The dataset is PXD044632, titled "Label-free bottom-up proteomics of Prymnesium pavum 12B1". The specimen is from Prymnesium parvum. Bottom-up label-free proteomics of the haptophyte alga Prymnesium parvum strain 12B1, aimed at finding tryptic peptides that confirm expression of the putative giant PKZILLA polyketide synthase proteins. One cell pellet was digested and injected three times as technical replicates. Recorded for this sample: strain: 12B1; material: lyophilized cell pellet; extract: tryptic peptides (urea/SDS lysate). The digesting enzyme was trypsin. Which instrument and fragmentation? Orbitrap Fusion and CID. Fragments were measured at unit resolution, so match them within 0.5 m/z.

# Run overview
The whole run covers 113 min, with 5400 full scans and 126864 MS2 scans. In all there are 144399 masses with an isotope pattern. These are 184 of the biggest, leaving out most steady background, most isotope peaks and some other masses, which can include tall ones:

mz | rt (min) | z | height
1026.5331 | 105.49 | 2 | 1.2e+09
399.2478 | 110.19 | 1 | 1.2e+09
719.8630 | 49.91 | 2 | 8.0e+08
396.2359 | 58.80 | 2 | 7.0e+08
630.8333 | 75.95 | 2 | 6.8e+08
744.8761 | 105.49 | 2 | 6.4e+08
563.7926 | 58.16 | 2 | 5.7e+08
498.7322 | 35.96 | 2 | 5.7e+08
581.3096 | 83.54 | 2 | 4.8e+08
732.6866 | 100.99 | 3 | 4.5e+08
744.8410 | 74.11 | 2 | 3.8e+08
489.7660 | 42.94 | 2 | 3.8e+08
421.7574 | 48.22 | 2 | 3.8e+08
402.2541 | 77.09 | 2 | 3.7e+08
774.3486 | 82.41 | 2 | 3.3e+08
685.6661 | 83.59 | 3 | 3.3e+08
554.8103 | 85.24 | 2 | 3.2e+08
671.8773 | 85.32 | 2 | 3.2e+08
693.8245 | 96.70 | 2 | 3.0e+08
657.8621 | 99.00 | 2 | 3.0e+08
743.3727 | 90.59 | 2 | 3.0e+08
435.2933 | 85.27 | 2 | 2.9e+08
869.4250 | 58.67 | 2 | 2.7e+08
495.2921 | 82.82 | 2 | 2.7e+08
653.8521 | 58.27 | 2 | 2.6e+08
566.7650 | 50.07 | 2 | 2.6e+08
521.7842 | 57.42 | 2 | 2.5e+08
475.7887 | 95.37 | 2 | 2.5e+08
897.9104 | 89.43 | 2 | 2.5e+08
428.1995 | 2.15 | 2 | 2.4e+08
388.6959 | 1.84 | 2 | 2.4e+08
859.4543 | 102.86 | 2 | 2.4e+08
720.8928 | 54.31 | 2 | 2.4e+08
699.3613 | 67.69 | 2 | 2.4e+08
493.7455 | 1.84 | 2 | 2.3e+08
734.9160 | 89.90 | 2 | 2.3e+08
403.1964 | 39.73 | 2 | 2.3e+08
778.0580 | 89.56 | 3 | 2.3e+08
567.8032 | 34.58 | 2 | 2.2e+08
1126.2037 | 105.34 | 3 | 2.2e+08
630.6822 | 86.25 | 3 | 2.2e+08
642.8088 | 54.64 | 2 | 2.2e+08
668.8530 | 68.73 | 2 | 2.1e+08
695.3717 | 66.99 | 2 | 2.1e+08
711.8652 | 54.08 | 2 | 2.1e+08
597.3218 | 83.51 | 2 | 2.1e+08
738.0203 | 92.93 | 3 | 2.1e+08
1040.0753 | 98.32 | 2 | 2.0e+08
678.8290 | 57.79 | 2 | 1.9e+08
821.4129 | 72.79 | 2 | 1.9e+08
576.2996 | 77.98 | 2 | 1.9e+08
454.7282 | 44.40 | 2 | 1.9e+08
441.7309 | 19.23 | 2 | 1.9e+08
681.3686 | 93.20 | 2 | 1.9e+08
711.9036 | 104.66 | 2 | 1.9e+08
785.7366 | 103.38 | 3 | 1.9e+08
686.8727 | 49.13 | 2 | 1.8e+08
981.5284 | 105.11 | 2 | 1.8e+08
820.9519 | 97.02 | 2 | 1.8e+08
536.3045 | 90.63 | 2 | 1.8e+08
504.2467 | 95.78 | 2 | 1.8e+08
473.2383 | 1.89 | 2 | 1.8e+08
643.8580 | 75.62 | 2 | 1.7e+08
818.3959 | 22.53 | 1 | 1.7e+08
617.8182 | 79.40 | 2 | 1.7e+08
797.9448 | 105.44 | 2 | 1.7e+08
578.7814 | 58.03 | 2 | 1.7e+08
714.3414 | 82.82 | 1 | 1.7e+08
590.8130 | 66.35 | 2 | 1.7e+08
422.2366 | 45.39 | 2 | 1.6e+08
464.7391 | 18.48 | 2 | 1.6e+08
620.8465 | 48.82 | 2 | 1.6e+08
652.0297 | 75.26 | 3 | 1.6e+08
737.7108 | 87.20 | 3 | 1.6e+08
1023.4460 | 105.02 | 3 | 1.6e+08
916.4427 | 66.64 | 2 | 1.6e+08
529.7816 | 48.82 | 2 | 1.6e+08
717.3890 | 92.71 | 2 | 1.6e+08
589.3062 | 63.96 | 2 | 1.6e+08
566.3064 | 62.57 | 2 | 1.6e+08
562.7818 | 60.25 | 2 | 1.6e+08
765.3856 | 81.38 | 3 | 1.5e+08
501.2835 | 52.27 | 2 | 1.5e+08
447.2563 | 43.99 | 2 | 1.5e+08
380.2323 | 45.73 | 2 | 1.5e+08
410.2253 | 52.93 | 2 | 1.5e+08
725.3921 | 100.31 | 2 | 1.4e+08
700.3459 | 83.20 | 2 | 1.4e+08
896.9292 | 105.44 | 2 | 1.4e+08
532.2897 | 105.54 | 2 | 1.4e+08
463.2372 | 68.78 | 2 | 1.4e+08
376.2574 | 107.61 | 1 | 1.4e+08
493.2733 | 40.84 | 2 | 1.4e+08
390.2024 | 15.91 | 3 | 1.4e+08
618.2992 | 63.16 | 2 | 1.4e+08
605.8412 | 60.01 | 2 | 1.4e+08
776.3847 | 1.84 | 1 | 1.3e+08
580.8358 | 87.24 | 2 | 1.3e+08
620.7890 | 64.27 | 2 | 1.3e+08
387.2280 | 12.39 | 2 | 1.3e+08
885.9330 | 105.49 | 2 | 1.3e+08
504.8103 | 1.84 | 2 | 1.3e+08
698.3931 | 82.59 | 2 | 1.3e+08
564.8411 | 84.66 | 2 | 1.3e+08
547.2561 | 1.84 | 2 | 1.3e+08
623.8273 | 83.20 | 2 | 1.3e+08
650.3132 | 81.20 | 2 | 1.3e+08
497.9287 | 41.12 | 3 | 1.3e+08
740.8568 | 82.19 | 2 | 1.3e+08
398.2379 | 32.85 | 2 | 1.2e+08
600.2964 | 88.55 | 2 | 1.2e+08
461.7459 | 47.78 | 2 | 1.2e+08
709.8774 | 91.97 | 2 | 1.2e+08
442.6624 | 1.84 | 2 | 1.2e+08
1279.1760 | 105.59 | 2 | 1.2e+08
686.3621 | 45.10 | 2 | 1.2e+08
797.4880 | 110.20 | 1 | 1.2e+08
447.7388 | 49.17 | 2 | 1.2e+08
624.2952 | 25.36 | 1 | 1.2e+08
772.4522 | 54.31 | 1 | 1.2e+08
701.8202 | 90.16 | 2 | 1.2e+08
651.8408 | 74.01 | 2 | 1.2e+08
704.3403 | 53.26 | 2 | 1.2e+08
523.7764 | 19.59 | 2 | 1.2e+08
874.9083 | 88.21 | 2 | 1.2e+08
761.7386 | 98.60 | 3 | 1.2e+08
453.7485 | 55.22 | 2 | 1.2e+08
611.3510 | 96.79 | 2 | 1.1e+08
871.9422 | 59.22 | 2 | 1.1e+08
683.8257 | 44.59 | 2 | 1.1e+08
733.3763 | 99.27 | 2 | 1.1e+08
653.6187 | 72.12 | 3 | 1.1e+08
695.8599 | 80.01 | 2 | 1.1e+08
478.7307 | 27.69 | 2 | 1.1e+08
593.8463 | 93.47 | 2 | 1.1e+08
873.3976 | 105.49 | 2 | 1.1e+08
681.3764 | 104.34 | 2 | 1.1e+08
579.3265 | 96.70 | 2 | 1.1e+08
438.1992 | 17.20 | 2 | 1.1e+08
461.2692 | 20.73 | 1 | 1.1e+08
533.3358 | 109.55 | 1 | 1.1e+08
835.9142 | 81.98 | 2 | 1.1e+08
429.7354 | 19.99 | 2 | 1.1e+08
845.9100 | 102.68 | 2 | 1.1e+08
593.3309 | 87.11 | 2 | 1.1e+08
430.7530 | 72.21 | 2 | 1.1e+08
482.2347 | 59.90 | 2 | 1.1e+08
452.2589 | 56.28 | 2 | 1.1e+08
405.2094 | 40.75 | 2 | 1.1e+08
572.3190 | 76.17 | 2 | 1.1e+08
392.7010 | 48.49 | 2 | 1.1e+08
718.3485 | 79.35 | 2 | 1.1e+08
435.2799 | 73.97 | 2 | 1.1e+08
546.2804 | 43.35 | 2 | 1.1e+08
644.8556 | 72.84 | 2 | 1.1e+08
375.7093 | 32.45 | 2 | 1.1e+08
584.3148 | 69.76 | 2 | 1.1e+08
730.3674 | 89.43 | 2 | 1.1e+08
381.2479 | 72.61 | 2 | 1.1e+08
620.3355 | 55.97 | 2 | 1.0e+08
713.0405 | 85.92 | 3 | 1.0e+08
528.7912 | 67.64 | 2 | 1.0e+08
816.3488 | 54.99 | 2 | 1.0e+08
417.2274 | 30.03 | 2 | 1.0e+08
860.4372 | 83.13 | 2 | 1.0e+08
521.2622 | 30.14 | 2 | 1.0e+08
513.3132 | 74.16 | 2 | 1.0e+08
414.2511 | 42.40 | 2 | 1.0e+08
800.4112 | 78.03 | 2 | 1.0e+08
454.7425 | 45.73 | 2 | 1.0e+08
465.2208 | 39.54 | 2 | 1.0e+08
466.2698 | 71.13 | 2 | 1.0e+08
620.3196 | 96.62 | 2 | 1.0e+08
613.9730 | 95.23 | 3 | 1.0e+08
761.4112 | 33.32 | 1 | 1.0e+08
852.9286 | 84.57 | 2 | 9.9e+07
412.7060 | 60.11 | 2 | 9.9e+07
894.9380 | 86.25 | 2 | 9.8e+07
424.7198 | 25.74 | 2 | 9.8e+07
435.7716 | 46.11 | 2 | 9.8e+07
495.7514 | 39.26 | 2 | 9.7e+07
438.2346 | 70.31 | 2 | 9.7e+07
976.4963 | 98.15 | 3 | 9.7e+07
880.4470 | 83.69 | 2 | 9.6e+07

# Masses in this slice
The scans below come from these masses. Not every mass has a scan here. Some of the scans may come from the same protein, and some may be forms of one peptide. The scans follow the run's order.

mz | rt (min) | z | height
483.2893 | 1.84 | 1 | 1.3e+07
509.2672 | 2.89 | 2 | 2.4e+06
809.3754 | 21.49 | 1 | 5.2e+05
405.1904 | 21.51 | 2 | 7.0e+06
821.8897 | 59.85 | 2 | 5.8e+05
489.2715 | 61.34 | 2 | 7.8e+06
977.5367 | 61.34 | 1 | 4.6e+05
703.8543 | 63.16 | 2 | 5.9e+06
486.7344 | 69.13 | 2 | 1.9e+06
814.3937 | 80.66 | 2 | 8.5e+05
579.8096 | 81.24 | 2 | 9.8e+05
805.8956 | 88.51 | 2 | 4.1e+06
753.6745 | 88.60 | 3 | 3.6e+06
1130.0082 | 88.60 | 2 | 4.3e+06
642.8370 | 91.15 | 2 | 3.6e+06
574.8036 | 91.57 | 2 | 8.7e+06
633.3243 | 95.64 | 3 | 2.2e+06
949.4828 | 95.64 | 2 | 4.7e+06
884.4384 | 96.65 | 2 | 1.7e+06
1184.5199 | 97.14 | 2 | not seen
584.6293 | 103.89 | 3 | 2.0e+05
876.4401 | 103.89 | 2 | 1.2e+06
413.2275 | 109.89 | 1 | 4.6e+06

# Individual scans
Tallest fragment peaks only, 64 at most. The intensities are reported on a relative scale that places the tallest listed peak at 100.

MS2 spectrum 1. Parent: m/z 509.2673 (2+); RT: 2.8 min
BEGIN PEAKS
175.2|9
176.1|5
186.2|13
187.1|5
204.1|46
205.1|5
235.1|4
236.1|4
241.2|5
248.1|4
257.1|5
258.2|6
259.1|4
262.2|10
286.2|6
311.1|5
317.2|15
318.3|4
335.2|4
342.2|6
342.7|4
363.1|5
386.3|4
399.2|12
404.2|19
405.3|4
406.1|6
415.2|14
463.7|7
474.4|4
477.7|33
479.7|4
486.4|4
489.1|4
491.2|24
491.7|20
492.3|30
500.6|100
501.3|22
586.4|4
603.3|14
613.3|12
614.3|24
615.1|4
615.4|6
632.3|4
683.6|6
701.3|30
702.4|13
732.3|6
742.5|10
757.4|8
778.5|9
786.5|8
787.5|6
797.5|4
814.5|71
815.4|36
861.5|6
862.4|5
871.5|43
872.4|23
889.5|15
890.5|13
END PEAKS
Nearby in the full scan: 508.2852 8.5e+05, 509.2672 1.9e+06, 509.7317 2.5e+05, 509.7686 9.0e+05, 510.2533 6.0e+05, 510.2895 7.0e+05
Identified fragments:
* 204.1 = y2
* 317.2 = y3
* 404.2 = y4
* 603.3 = y6
* 732.3 = y7
* 861.5 = y8
* 286.2 = b2
* 415.2 = b3
* 614.3 = b5
* 701.3 = b6
* 814.5 = b7
* 871.5 = b8
* 186.2 = y2-H2O
* 386.3 = y4-H2O
* 258.2 = a2
* 786.5 = a7
* 500.6 = prec-H2O++
* 405.3 = y4 13C
* 702.4 = b6 13C
* 815.4 = b7 13C
* 872.4 = b8 13C
Leading candidate: REEAQSLGK (99%)
Source protein: Uncharacterized protein (AB1Y20_020885, A0AB34JUU1)

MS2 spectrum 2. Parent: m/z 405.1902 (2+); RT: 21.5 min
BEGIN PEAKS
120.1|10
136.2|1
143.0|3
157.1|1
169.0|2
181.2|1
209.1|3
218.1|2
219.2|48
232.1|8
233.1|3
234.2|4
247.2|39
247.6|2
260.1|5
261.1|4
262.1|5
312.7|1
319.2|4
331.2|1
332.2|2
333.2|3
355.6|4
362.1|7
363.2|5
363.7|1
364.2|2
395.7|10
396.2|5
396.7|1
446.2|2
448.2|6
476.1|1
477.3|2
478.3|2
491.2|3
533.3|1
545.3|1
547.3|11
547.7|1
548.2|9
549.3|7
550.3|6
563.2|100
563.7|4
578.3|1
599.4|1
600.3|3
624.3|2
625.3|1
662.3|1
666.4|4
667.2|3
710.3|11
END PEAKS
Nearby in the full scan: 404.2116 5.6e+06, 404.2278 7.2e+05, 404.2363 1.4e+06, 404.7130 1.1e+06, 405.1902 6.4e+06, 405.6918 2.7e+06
Identified fragments:
* 232.1 = y2
* 319.2 = y3
* 448.2 = y4
* 563.2 = y5
* 710.3 = y6
* 355.6 = y6++
* 247.2 = b2
* 362.1 = b3
* 491.2 = b4
* 578.3 = b5
* 219.2 = a2
* 396.2 = prec-H2O++
* 120.1 = Imm-F
Leading candidate: VFDESGR (80%)
Source protein: Uncharacterized protein (AB1Y20_020885, A0AB34JUU1), if the peptide is right

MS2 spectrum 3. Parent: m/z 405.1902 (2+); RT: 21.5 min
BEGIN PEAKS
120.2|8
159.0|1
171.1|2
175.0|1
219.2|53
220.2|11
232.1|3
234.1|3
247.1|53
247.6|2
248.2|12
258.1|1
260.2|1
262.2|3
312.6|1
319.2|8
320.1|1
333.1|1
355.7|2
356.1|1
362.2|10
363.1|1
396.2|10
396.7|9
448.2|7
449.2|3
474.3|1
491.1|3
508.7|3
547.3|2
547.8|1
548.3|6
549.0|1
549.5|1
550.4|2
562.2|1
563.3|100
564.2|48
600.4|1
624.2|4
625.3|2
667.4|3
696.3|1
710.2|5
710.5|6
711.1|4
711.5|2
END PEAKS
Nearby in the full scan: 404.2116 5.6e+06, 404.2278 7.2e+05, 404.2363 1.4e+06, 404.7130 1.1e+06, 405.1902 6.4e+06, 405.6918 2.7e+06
Identified fragments:
* 232.1 = y2
* 319.2 = y3
* 448.2 = y4
* 563.3 = y5
* 710.2 = y6
* 247.1 = b2
* 362.2 = b3
* 491.1 = b4
* 219.2 = a2
* 550.4 = a5
* 396.2 = prec-H2O++
* 120.2 = Imm-F
* 363.1 = b3 13C
* 449.2 = y4 13C
* 564.2 = y5 13C
Leading candidate: VFDESGR (90%)
Source protein: Uncharacterized protein (AB1Y20_020885, A0AB34JUU1)

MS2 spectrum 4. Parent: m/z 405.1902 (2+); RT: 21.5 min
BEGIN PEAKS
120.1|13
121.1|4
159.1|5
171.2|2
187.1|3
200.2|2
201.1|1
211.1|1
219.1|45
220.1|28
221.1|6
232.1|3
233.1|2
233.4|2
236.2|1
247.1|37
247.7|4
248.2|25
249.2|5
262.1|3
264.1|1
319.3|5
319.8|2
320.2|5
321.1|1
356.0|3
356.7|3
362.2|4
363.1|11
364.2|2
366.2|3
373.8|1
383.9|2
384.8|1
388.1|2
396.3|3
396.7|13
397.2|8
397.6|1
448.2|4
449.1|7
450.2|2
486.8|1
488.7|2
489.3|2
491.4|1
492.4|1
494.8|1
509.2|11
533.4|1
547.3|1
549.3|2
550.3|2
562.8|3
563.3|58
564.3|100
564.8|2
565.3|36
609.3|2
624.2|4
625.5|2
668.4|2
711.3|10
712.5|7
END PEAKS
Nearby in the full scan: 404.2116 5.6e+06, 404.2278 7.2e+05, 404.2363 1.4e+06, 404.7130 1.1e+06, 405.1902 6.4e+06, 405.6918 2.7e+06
Same precursor as scan 3 and at about the same time. Recurring here: that scan's b2, b3, y2, y3, y4 and y5.
Identified fragments:
* 232.1 = y2
* 319.3 = y3
* 448.2 = y4
* 563.3 = y5
* 247.1 = b2
* 362.2 = b3
* 219.1 = a2
* 396.3 = prec-H2O++
* 120.1 = Imm-F
Leading candidate: VFDESGR (65%)
Source protein: Uncharacterized protein (AB1Y20_020885, A0AB34JUU1), if the peptide is right

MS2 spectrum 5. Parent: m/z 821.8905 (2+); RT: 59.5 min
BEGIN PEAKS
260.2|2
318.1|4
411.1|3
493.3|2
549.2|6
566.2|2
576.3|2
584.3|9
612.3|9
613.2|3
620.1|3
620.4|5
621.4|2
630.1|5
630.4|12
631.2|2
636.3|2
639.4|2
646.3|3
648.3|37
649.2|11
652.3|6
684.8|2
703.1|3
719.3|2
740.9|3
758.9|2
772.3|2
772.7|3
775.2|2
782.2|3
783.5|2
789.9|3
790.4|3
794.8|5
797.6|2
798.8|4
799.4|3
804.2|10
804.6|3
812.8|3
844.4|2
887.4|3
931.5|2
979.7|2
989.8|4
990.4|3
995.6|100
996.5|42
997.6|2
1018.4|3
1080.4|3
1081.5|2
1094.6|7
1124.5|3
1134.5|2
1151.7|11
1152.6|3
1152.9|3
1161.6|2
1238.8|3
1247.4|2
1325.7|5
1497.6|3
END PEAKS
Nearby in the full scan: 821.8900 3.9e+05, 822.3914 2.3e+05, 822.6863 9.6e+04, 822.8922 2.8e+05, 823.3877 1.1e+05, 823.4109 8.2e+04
Identified fragments:
* 260.2 = y2
* 652.3 = y5
* 799.4 = y6
* 995.6 = y8
* 1094.6 = y9
* 1151.7 = y10
* 1325.7 = y12
* 772.3 = y14++
* 318.1 = b3
* 549.2 = b6
* 648.3 = b7
* 844.4 = b9
* 630.4 = b7-H2O
* 649.2 = b7 13C
* 996.5 = y8 13C
* 1152.6 = y10 13C
Leading candidate: VAM[+15.9949]SSGVPVM[+15.9949]DNYIK (99%)
Source protein: Uncharacterized protein (AB1Y20_020885, A0AB34JUU1)

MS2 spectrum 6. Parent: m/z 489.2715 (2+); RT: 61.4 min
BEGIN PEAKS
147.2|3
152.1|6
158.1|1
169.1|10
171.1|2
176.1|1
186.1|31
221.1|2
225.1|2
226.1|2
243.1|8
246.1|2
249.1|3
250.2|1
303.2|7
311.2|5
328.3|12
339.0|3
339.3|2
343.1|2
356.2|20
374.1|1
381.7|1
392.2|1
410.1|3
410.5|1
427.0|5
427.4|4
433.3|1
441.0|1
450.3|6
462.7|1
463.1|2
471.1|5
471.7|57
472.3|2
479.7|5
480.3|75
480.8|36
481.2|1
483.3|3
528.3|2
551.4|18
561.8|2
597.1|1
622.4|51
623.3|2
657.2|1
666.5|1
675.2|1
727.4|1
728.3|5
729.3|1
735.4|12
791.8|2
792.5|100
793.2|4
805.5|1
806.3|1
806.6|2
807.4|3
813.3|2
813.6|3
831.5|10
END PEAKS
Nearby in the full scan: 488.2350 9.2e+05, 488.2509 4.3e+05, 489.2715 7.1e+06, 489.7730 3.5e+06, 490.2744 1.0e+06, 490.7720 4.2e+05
Identified fragments:
* 147.2 = y1
* 246.1 = y2
* 303.2 = y3
* 450.3 = y4
* 551.4 = y5
* 622.4 = y6
* 735.4 = y7
* 792.5 = y8
* 186.1 = b2
* 243.1 = b3
* 356.2 = b4
* 427.4 = b5
* 528.3 = b6
* 831.5 = b9
* 169.1 = b2-NH3
* 328.3 = a4
* 480.3 = prec-H2O++
* 623.3 = y6 13C
Leading candidate: GQGLATFGVK (99%)
Source protein: Uncharacterized protein (AB1Y20_020885, A0AB34JUU1)

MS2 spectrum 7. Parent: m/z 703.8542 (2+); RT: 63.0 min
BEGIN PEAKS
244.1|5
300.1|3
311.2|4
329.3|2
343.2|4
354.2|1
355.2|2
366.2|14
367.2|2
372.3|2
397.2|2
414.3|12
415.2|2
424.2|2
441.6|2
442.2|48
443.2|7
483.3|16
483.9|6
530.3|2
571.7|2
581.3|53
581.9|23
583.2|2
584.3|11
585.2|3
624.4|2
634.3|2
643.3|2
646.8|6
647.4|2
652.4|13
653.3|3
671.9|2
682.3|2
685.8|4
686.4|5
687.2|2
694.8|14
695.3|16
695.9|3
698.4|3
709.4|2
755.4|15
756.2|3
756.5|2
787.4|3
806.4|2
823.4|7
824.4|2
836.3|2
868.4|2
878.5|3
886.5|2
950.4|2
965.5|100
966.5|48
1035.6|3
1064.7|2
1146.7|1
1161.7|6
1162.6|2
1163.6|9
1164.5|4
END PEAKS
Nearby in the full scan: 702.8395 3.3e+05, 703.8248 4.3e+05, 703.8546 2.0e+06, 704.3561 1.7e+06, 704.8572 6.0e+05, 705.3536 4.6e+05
Identified fragments:
* 244.1 = y2
* 372.3 = y3
* 584.3 = y5
* 698.4 = y6
* 755.4 = y7
* 965.5 = y9
* 483.3 = y9++
* 1064.7 = y10
* 1161.7 = y11
* 581.3 = y11++
* 646.8 = y12++
* 343.2 = b4
* 442.2 = b5
* 652.4 = b7
* 709.4 = b8
* 823.4 = b9
* 1035.6 = b11
* 1163.6 = b12
* 424.2 = b5-H2O
* 634.3 = b7-H2O
* 806.4 = b9-NH3
* 414.3 = a5
* 694.8 = prec-H2O++
* 443.2 = b5 13C
* 585.2 = y5 13C
* 653.3 = b7 13C
* 824.4 = b9 13C
* 966.5 = y9 13C
* 1162.6 = y11 13C
* 1164.5 = b12 13C
Leading candidate: GGMPVPIGNPDQPK (99%)
Source protein: Uncharacterized protein (AB1Y20_020885, A0AB34JUU1)

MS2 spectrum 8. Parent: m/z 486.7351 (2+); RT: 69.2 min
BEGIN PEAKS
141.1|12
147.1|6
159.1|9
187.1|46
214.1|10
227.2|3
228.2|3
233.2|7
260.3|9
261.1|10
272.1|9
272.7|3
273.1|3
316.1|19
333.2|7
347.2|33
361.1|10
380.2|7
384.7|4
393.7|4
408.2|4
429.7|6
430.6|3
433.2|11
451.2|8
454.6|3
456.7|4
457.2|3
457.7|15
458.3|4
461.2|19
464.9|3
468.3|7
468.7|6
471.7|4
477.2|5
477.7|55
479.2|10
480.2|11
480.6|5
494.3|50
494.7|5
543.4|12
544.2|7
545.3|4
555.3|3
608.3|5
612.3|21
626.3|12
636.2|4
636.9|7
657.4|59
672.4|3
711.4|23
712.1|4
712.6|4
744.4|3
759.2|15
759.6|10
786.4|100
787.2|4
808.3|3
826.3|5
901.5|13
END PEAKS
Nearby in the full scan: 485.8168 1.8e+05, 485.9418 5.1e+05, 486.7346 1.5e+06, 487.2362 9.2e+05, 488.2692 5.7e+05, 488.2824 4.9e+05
Identified fragments:
* 147.1 = y1
* 260.3 = y2
* 347.2 = y3
* 494.3 = y4
* 657.4 = y5
* 786.4 = y6
* 901.5 = y7
* 187.1 = b2
* 316.1 = b3
* 479.2 = b4
* 626.3 = b5
* 477.2 = y4-NH3
* 461.2 = b4-H2O
* 608.3 = b5-H2O
* 808.3 = b7-H2O
* 159.1 = a2
* 451.2 = a4 or y7++
* 477.7 = prec-H2O++
* 787.2 = y6 13C
Leading candidate: ADEYFSLK (99%)
Source protein: Uncharacterized protein (AB1Y20_020885, A0AB34JUU1)

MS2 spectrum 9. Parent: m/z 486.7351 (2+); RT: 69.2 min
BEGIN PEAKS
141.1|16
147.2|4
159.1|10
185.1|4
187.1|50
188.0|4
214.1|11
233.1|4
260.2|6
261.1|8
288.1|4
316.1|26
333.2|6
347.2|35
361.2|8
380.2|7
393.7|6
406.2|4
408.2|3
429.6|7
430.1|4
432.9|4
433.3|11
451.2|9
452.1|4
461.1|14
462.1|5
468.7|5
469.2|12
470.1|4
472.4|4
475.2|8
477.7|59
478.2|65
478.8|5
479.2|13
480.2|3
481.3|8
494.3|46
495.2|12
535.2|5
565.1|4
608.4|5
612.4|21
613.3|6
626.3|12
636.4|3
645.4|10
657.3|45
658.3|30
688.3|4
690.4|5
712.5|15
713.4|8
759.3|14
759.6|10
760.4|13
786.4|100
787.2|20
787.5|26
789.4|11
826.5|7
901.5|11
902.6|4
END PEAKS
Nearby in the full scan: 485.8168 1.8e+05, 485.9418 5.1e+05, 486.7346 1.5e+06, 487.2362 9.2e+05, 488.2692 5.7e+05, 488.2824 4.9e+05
The same precursor as scan 8 and at about the same time. The peaks in common include that scan's b5, y1, y2, y3, y4, y5, y6 and y7.
Identified fragments:
* 147.2 = y1
* 260.2 = y2
* 347.2 = y3
* 494.3 = y4
* 657.3 = y5
* 786.4 = y6
* 393.7 = y6++
* 901.5 = y7
* 187.1 = b2
* 316.1 = b3
* 479.2 = b4
* 626.3 = b5
* 826.5 = b7
* 461.1 = b4-H2O
* 159.1 = a2
* 288.1 = a3
* 451.2 = y7++ or a4
* 478.2 = prec-H2O++
* 462.1 = b4-H2O 13C
* 480.2 = b4 13C
* 495.2 = y4 13C
* 787.2 = y6 13C
* 902.6 = y7 13C
Leading candidate: ADEYFSLK (99%)
Source protein: Uncharacterized protein (AB1Y20_020885, A0AB34JUU1)

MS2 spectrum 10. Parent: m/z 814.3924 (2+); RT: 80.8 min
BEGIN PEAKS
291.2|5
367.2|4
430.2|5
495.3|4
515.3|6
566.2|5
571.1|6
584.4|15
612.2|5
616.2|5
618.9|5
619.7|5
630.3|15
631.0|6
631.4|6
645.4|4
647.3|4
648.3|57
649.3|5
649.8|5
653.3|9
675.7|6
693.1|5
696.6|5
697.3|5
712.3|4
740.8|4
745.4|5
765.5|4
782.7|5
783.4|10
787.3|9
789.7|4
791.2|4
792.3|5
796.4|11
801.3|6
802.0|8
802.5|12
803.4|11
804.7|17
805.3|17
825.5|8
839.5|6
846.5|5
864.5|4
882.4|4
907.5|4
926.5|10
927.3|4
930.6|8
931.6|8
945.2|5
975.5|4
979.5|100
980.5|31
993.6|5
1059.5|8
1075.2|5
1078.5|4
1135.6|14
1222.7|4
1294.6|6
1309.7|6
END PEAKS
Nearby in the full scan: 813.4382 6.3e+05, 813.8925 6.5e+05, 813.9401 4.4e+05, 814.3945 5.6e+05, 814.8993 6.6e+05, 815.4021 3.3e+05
Identified fragments:
* 783.4 = y6
* 882.4 = y7
* 979.5 = y8
* 1078.5 = y9
* 1135.6 = y10
* 1222.7 = y11
* 1309.7 = y12
* 648.3 = b7
* 745.4 = b8
* 975.5 = b10
* 864.5 = y7-H2O
* 630.3 = b7-H2O
* 804.7 = prec-H2O++
* 649.3 = b7 13C
* 980.5 = y8 13C
Leading candidate: VAM[+15.9949]SSGVPVMDNYIK selected as M+1 (99%)
Source protein: Uncharacterized protein (AB1Y20_020885, A0AB34JUU1)

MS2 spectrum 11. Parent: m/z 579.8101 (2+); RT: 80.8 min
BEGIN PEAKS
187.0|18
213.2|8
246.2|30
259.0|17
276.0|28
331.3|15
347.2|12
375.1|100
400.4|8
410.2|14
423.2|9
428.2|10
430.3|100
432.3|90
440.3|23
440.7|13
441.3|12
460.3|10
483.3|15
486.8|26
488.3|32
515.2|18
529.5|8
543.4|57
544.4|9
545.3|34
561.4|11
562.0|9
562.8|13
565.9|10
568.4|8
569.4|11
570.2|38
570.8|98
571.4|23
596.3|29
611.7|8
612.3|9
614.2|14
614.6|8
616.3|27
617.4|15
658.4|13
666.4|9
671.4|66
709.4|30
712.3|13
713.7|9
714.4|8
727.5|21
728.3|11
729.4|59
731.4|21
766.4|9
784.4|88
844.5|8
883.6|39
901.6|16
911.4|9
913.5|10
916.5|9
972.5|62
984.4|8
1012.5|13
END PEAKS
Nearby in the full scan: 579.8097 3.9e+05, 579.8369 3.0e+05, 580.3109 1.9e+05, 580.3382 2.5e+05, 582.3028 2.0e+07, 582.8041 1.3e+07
Identified fragments:
* 246.2 = y2
* 430.3 = y4
* 543.4 = y5
* 671.4 = y6
* 784.4 = y7
* 883.6 = y8
* 276.0 = b2
* 375.1 = b3
* 488.3 = b4
* 616.3 = b5
* 729.4 = b6
* 913.5 = b8
* 1012.5 = b9
* 712.3 = b6-NH3
* 347.2 = a3
* 460.3 = a4
* 984.4 = a9
* 570.8 = prec-H2O++
* 544.4 = y5 13C
Leading candidate: C[+57.0215]DVLQLPSVK (99%)
Source protein: Uncharacterized protein (AB1Y20_020885, A0AB34JUU1)

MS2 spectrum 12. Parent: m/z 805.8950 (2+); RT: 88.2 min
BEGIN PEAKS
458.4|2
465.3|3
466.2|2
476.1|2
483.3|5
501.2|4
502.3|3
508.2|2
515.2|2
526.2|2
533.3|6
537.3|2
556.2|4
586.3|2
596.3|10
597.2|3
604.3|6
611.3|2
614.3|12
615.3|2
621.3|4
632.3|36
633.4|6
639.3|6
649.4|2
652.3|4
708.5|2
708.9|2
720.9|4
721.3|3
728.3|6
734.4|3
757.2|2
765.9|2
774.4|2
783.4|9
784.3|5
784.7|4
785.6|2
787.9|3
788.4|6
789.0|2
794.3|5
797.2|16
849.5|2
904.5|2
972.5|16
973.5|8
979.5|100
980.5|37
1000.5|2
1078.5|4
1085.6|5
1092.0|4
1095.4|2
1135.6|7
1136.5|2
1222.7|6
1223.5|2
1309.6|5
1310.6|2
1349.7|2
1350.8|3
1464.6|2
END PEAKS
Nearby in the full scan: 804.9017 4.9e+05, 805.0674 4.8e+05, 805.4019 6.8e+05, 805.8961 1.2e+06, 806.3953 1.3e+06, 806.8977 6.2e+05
Identified fragments:
* 537.3 = y4
* 652.3 = y5
* 783.4 = y6
* 979.5 = y8
* 1078.5 = y9
* 1135.6 = y10
* 1222.7 = y11
* 1309.6 = y12
* 720.9 = y13++
* 476.1 = b5
* 533.3 = b6
* 632.3 = b7
* 1464.6 = b14
* 515.2 = b6-H2O
* 614.3 = b7-H2O
* 604.3 = a7
* 797.2 = prec-H2O++
* 615.3 = b7-H2O 13C
* 633.4 = b7 13C
* 784.3 = y6 13C
* 980.5 = y8 13C
* 1136.5 = y10 13C
* 1310.6 = y12 13C
Leading candidate: VAMSSGVPVMDNYIK (99%)
Source protein: Uncharacterized protein (AB1Y20_020885, A0AB34JUU1)

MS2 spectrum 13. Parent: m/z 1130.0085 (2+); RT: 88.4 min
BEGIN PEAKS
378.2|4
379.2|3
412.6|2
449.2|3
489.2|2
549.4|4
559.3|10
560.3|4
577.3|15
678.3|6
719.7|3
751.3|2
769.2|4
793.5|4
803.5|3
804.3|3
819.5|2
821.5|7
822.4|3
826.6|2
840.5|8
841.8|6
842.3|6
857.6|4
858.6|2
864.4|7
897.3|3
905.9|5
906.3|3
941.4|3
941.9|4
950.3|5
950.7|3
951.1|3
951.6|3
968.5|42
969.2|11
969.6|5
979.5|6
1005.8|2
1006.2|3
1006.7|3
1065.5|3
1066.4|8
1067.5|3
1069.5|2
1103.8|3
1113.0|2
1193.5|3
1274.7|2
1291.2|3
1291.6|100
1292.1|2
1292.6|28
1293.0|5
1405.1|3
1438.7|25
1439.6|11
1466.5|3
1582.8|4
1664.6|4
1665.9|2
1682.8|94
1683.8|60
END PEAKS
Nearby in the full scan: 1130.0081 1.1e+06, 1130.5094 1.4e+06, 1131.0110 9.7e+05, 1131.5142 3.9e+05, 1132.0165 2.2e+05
Identified fragments:
* 549.4 = y5
* 678.3 = y6
* 864.4 = y8
* 979.5 = y9
* 1066.4 = y10
* 1291.6 = y12
* 1438.7 = y13
* 1682.8 = y15
* 905.9 = y16++
* 941.4 = y17++
* 378.2 = b3
* 449.2 = b4
* 577.3 = b5
* 821.5 = b7
* 968.5 = b8
* 1065.5 = b9
* 1193.5 = b10
* 559.3 = b5-H2O
* 803.5 = b7-H2O
* 822.4 = b7 13C
* 1067.5 = y10 13C
* 1439.6 = y13 13C
* 1683.8 = y15 13C
Leading candidate: TFEAQPFFPQSDADETTTAR (99%)
Source protein: Uncharacterized protein (AB1Y20_020885, A0AB34JUU1)

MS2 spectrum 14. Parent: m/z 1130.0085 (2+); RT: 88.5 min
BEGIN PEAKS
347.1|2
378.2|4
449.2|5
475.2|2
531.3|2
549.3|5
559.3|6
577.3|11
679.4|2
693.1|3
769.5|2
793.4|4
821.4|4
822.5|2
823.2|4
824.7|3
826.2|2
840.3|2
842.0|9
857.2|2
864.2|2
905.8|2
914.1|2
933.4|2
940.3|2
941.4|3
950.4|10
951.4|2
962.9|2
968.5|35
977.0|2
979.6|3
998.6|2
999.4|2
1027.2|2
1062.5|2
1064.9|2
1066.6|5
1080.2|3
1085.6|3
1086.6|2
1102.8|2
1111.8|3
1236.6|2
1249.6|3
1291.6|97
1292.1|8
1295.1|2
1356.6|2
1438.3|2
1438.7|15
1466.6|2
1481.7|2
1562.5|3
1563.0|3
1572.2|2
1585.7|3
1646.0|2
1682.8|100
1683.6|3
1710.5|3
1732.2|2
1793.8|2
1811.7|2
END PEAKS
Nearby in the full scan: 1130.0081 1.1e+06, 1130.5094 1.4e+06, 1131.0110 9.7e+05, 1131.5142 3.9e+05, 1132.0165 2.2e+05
The same precursor as scan 13 and at about the same time. The peaks in common include that scan's b7, b8, y9, y10, y12, y13, y15 and y17++.
Identified fragments:
* 347.1 = y3
* 979.6 = y9
* 1066.6 = y10
* 1291.6 = y12
* 1438.7 = y13
* 1585.7 = y14
* 1682.8 = y15
* 842.0 = y15++
* 941.4 = y17++
* 378.2 = b3
* 449.2 = b4
* 577.3 = b5
* 821.4 = b7
* 968.5 = b8
* 1466.6 = b13
* 531.3 = y5-H2O
* 559.3 = b5-H2O
* 950.4 = b8-H2O
* 822.5 = b7 13C
* 1683.6 = y15 13C
Leading candidate: TFEAQPFFPQSDADETTTAR (99%)
Source protein: Uncharacterized protein (AB1Y20_020885, A0AB34JUU1)

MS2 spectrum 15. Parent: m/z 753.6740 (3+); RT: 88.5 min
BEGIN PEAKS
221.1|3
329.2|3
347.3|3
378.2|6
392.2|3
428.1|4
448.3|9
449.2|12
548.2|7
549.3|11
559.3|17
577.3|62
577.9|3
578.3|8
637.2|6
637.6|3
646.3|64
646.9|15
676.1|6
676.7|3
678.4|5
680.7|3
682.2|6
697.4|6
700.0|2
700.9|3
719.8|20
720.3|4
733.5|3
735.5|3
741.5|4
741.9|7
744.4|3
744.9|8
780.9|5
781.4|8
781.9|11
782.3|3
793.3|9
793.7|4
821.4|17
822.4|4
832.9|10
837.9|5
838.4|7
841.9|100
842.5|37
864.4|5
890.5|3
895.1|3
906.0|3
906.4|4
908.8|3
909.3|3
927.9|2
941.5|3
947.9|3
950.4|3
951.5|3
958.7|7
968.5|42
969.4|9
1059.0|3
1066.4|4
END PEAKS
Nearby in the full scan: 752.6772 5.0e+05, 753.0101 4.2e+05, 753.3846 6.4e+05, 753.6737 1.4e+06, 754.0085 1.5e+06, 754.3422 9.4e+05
Same neutral mass as scan 13, at another charge and at about the same time. Recurring here: scan 13's b7, b8, y5, y6, y8, y10, y16++ and y17++.
Identified fragments:
* 347.3 = y3
* 448.3 = y4
* 549.3 = y5
* 678.4 = y6
* 793.3 = y7
* 864.4 = y8
* 1066.4 = y10
* 646.3 = y12++
* 719.8 = y13++
* 841.9 = y15++
* 906.0 = y16++
* 941.5 = y17++
* 378.2 = b3
* 449.2 = b4
* 577.3 = b5
* 821.4 = b7
* 968.5 = b8
* 329.2 = y3-H2O
* 832.9 = y15-H2O++
* 559.3 = b5-H2O
* 950.4 = b8-H2O
* 221.1 = a2
* 822.4 = b7 13C
* 969.4 = b8 13C
Leading candidate: TFEAQPFFPQSDADETTTAR (99%)
Source protein: Uncharacterized protein (AB1Y20_020885, A0AB34JUU1)

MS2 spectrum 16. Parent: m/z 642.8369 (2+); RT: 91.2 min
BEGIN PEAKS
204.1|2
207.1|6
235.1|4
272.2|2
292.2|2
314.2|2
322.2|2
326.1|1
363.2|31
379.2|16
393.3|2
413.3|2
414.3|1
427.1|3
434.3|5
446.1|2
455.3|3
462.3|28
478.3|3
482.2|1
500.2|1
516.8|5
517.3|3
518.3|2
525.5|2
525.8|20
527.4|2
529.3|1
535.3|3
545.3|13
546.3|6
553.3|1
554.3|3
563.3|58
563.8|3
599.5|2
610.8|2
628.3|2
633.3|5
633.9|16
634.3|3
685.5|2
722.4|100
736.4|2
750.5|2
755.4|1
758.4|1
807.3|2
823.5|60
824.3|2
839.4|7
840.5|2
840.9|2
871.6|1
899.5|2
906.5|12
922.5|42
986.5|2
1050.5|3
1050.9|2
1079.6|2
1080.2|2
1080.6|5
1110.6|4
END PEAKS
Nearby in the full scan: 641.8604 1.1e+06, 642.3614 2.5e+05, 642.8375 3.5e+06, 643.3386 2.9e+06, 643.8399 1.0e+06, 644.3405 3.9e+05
Identified fragments:
* 379.2 = y3
* 478.3 = y4
* 722.4 = y6
* 823.5 = y7
* 922.5 = y8
* 1050.5 = y9
* 525.8 = y9++
* 235.1 = b2
* 363.2 = b3
* 462.3 = b4
* 563.3 = b5
* 906.5 = b8
* 1110.6 = b10
* 516.8 = y9-H2O++
* 545.3 = b5-H2O
* 207.1 = a2
* 434.3 = a4
* 535.3 = a5
* 633.9 = prec-H2O++
* 824.3 = y7 13C
Leading candidate: AYQVTPFVGFR (99%)
Source protein: Uncharacterized protein (AB1Y20_020885, A0AB34JUU1)

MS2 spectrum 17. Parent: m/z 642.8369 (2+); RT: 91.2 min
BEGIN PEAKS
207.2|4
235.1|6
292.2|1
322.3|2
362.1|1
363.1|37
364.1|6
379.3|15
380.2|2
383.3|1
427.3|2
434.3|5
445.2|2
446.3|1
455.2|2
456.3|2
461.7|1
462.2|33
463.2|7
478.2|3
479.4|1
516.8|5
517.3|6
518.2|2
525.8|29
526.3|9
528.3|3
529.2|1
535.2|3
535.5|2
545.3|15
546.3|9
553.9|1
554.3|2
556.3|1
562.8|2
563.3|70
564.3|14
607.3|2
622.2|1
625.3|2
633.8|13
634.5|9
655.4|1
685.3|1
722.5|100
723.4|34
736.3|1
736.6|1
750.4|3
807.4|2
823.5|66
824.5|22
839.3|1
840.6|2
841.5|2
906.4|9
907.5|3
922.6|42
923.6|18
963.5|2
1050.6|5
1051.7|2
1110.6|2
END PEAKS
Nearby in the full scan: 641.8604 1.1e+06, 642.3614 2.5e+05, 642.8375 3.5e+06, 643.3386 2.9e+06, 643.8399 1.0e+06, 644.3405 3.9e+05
The same precursor as scan 16 and at about the same time. The peaks in common include scan 16's b10, y3, y4, y6, y7, y8, y9 and y9++.
Identified fragments:
* 379.3 = y3
* 478.2 = y4
* 625.3 = y5
* 722.5 = y6
* 823.5 = y7
* 922.6 = y8
* 1050.6 = y9
* 525.8 = y9++
* 235.1 = b2
* 363.1 = b3
* 462.2 = b4
* 563.3 = b5
* 906.4 = b8
* 963.5 = b9
* 1110.6 = b10
* 516.8 = y9-H2O++
* 545.3 = b5-H2O
* 207.2 = a2
* 434.3 = a4
* 535.2 = a5
* 633.8 = prec-H2O++
* 364.1 = b3 13C
* 380.2 = y3 13C
* 463.2 = b4 13C
* 479.4 = y4 13C
* 564.3 = b5 13C
* 723.4 = y6 13C
* 824.5 = y7 13C
* 907.5 = b8 13C
* 923.6 = y8 13C
* 1051.7 = y9 13C
Leading candidate: AYQVTPFVGFR (99%)
Source protein: Uncharacterized protein (AB1Y20_020885, A0AB34JUU1)

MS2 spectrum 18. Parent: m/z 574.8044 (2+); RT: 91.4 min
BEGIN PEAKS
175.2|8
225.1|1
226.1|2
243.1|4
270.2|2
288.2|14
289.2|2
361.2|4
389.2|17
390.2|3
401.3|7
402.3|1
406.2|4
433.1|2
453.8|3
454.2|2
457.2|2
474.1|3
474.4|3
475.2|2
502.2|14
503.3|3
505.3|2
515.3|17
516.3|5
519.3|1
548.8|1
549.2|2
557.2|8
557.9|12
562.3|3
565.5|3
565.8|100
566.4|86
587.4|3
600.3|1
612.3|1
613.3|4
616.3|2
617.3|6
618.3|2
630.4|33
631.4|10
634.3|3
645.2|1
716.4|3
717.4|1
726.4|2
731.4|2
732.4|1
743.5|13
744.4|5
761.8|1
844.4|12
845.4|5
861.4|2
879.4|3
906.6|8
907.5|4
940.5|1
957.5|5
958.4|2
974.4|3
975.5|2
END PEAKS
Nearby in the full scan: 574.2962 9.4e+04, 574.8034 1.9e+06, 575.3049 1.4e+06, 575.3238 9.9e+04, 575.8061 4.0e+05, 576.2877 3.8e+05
Identified fragments:
* 175.2 = y1
* 288.2 = y2
* 401.3 = y3
* 515.3 = y4
* 630.4 = y5
* 743.5 = y6
* 906.6 = y7
* 453.8 = y7++
* 243.1 = b2
* 406.2 = b3
* 519.3 = b4
* 634.3 = b5
* 974.4 = b8
* 270.2 = y2-H2O
* 613.3 = y5-NH3
* 389.2 = b3-NH3
* 502.2 = b4-NH3
* 616.3 = b5-H2O
* 617.3 = b5-NH3
* 731.4 = b6-NH3
* 844.4 = b7-NH3
* 957.5 = b8-NH3
* 565.8 = prec-H2O++
* 390.2 = b3-NH3 13C
* 402.3 = y3 13C
* 503.3 = b4-NH3 13C
* 516.3 = y4 13C
* 618.3 = b5-NH3 13C
* 631.4 = y5 13C
* 732.4 = b6-NH3 13C
* 744.4 = y6 13C
* 845.4 = b7-NH3 13C
* 907.5 = y7 13C
* 958.4 = b8-NH3 13C
* 975.5 = b8 13C
Leading candidate: QNYLDNLLR (99%)
Source protein: Uncharacterized protein (AB1Y20_020885, A0AB34JUU1)

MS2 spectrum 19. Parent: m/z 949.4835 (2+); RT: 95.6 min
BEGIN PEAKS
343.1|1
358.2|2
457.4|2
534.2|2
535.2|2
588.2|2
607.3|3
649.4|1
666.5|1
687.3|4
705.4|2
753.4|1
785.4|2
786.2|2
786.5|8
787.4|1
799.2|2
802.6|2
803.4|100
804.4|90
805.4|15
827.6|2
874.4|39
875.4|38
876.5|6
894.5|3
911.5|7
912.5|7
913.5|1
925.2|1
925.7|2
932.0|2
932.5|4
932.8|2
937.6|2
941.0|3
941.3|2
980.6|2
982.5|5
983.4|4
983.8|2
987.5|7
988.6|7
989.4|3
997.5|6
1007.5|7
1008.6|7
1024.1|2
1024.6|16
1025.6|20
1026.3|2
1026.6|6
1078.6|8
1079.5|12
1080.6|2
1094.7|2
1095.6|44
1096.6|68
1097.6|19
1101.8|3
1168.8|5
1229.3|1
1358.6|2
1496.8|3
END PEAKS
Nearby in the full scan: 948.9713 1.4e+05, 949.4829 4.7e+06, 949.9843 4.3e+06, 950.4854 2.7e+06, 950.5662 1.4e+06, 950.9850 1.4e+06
Identified fragments:
* 803.4 = y7
* 874.4 = y8
* 987.5 = y9
* 911.5 = b8
* 1024.6 = b9
* 1095.6 = b10
* 894.5 = b8-NH3
* 1007.5 = b9-NH3
* 1078.6 = b10-NH3
Leading candidate: VNEVVEQLLAPGDMQQK (90%)
Source protein: Uncharacterized protein (AB1Y20_020885, A0AB34JUU1)

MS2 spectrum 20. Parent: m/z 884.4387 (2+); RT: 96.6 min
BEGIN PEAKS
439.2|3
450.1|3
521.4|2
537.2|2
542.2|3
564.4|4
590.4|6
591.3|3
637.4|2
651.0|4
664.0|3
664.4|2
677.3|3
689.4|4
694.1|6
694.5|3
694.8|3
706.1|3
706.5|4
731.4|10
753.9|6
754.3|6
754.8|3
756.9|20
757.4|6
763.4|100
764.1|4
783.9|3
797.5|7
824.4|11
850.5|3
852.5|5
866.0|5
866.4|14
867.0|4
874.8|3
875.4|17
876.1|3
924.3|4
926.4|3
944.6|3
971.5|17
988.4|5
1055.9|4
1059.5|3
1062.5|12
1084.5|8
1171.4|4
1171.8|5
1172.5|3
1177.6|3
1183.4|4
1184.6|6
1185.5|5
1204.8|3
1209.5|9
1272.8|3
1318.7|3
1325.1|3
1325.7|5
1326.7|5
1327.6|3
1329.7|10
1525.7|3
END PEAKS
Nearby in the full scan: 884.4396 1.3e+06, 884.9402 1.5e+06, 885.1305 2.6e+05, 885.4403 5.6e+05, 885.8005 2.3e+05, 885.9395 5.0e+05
Identified fragments:
* 450.1 = y4
* 564.4 = y5
* 677.3 = y6
* 824.4 = y7
* 971.5 = y8
* 1084.5 = y9
* 1272.8 = y11
* 1329.7 = y12
* 1525.7 = y14
* 763.4 = y14++
* 439.2 = b4
* 797.5 = b8
* 944.6 = b9
* 1318.7 = b12
* 875.4 = prec-H2O++
Leading candidate: LEPVGTSLFM[+15.9949]LNAM[+15.9949]GR (99%)
Source protein: Uncharacterized protein (AB1Y20_020885, A0AB34JUU1)

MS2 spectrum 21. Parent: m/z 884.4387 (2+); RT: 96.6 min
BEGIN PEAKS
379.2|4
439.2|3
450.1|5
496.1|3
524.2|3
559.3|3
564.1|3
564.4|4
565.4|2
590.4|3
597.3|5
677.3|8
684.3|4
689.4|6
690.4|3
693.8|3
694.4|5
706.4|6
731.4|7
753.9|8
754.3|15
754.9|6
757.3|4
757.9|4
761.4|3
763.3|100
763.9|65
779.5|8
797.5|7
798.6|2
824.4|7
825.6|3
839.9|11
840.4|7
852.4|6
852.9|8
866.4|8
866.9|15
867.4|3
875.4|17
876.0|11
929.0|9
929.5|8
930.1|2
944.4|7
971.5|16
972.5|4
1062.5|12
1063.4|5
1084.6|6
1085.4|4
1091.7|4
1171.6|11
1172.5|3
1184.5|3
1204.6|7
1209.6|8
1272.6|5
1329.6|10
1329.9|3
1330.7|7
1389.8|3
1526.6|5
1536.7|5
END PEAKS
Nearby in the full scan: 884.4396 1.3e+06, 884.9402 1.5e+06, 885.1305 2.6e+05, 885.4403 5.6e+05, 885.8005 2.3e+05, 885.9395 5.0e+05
The same precursor as scan 20 and at about the same time. Shared peaks include scan 20's y5, y6, y7, y8, y9, y11, y12 and y14++.
Identified fragments:
* 379.2 = y3
* 450.1 = y4
* 564.4 = y5
* 677.3 = y6
* 824.4 = y7
* 971.5 = y8
* 1084.6 = y9
* 1171.6 = y10
* 1272.6 = y11
* 1329.6 = y12
* 763.3 = y14++
* 439.2 = b4
* 597.3 = b6
* 684.3 = b7
* 797.5 = b8
* 944.4 = b9
* 1091.7 = b10
* 1204.6 = b11
* 1389.8 = b13
* 1536.7 = b14
* 754.3 = y14-H2O++
* 779.5 = b8-H2O
* 875.4 = prec-H2O++
* 798.6 = b8 13C
* 825.6 = y7 13C
* 972.5 = y8 13C
* 1085.4 = y9 13C
* 1172.5 = y10 13C
Leading candidate: LEPVGTSLFM[+15.9949]LNAM[+15.9949]GR (99%)
Source protein: Uncharacterized protein (AB1Y20_020885, A0AB34JUU1)

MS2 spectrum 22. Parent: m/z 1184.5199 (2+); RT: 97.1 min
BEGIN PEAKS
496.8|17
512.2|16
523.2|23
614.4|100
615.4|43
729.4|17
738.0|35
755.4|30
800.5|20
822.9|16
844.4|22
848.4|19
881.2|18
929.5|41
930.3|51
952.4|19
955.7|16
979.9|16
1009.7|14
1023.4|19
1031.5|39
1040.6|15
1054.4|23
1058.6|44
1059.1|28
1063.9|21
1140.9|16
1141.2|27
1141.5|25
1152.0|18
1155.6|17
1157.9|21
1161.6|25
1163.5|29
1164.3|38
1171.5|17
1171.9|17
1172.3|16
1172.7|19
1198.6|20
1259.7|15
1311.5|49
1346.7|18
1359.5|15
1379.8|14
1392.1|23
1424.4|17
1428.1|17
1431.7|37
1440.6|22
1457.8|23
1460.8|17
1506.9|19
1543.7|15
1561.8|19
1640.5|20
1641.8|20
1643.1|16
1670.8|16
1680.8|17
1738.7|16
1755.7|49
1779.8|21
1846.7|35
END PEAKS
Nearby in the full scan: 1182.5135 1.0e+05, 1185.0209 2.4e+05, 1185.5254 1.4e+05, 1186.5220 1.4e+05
Identified fragments:
* 614.4 = y6
* 729.4 = y7
* 800.5 = y8
* 929.5 = y9
* 1058.6 = y10
* 1171.5 = y11
* 1431.7 = y13
* 523.2 = b4
* 1543.7 = y14-NH3
* 1040.6 = y10-H2O or a9
* 615.4 = y6 13C
Leading candidate: DM[+15.9949]FIGNNEMEIEEADPVSGVR (90%)
Source protein: Uncharacterized protein (AB1Y20_020885, A0AB34JUU1)

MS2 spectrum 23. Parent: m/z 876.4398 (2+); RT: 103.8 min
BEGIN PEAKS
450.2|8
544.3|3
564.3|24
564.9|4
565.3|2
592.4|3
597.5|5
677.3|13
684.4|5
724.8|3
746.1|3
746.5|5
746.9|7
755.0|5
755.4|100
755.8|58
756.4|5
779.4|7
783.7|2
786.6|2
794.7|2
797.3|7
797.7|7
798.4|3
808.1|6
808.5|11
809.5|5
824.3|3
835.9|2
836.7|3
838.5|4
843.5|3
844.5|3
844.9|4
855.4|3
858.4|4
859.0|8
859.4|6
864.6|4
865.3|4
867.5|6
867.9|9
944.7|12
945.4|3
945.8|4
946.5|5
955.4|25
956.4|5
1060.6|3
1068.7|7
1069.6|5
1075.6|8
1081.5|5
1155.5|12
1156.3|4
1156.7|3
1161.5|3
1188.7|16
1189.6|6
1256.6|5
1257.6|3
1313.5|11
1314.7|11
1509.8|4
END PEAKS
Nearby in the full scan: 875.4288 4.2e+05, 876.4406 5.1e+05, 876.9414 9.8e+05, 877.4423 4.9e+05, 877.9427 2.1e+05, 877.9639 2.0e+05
Compared with scan 20, this peptide measures about 16.00 Da lighter. The peaks in common include that scan's b8, b9, y4, y5 and y6. Moved by the same mass: scan 20's y7 to 808.5, y8 to 955.4, y9 to 1068.7, y11 to 1256.6, y12 to 1313.5.
Identified fragments:
* 450.2 = y4
* 564.3 = y5
* 677.3 = y6
* 808.5 = y7
* 955.4 = y8
* 1068.7 = y9
* 1155.5 = y10
* 1256.6 = y11
* 1313.5 = y12
* 1509.8 = y14
* 755.4 = y14++
* 597.5 = b6
* 684.4 = b7
* 797.3 = b8
* 944.7 = b9
* 1075.6 = b10
* 1188.7 = b11
* 779.4 = b8-H2O
* 809.5 = y7 13C
* 956.4 = y8 13C
* 1069.6 = y9 13C
* 1189.6 = b11 13C
* 1257.6 = y11 13C
* 1314.7 = y12 13C
Leading candidate: LEPVGTSLFMLNAM[+15.9949]GR (99%)
Source protein: Uncharacterized protein (AB1Y20_020885, A0AB34JUU1)

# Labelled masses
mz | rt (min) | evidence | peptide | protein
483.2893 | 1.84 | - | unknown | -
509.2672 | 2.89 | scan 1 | REEAQSLGK | Uncharacterized protein (A0AB34JUU1)
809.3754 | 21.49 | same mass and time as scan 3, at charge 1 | VFDESGR | Uncharacterized protein (A0AB34JUU1)
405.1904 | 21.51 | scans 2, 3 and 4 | VFDESGR | Uncharacterized protein (A0AB34JUU1)
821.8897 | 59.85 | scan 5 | VAM[+15.9949]SSGVPVM[+15.9949]DNYIK | Uncharacterized protein (A0AB34JUU1)
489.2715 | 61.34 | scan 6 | GQGLATFGVK | Uncharacterized protein (A0AB34JUU1)
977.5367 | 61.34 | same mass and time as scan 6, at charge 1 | GQGLATFGVK | Uncharacterized protein (A0AB34JUU1)
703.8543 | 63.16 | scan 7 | GGMPVPIGNPDQPK | Uncharacterized protein (A0AB34JUU1)
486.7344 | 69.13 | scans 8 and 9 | ADEYFSLK | Uncharacterized protein (A0AB34JUU1)
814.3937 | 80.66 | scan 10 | VAM[+15.9949]SSGVPVMDNYIK selected as M+1 | Uncharacterized protein (A0AB34JUU1)
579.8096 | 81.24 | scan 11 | C[+57.0215]DVLQLPSVK | Uncharacterized protein (A0AB34JUU1)
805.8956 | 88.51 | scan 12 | VAMSSGVPVMDNYIK | Uncharacterized protein (A0AB34JUU1)
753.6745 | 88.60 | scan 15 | TFEAQPFFPQSDADETTTAR | Uncharacterized protein (A0AB34JUU1)
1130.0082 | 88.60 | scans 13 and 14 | TFEAQPFFPQSDADETTTAR | Uncharacterized protein (A0AB34JUU1)
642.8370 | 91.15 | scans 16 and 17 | AYQVTPFVGFR | Uncharacterized protein (A0AB34JUU1)
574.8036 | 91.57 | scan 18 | QNYLDNLLR | Uncharacterized protein (A0AB34JUU1)
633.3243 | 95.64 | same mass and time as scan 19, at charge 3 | VNEVVEQLLAPGDMQQK | Uncharacterized protein (A0AB34JUU1)
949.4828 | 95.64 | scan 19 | VNEVVEQLLAPGDMQQK | Uncharacterized protein (A0AB34JUU1)
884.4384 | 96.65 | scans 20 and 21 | LEPVGTSLFM[+15.9949]LNAM[+15.9949]GR | Uncharacterized protein (A0AB34JUU1)
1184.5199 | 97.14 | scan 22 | DM[+15.9949]FIGNNEMEIEEADPVSGVR | Uncharacterized protein (A0AB34JUU1)
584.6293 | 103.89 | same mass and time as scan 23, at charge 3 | LEPVGTSLFMLNAM[+15.9949]GR | Uncharacterized protein (A0AB34JUU1)
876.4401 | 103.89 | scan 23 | LEPVGTSLFMLNAM[+15.9949]GR | Uncharacterized protein (A0AB34JUU1)
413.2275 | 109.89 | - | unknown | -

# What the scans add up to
- Scans 1, 3, 5, 6, 7, 8, 9, 10, 11, 12, 13, 14, 15, 16, 17, 18, 19, 20, 21, 22 and 23: 13 peptides of Uncharacterized protein (AB1Y20_020885, A0AB34JUU1). These scans cover residues 75-81, 116-125, 140-150, 162-181, 183-203, 244-259, 399-415, 421-458, 500-509 and 543-559 of its 1169 residues. Scans 2 and 4 may belong here too.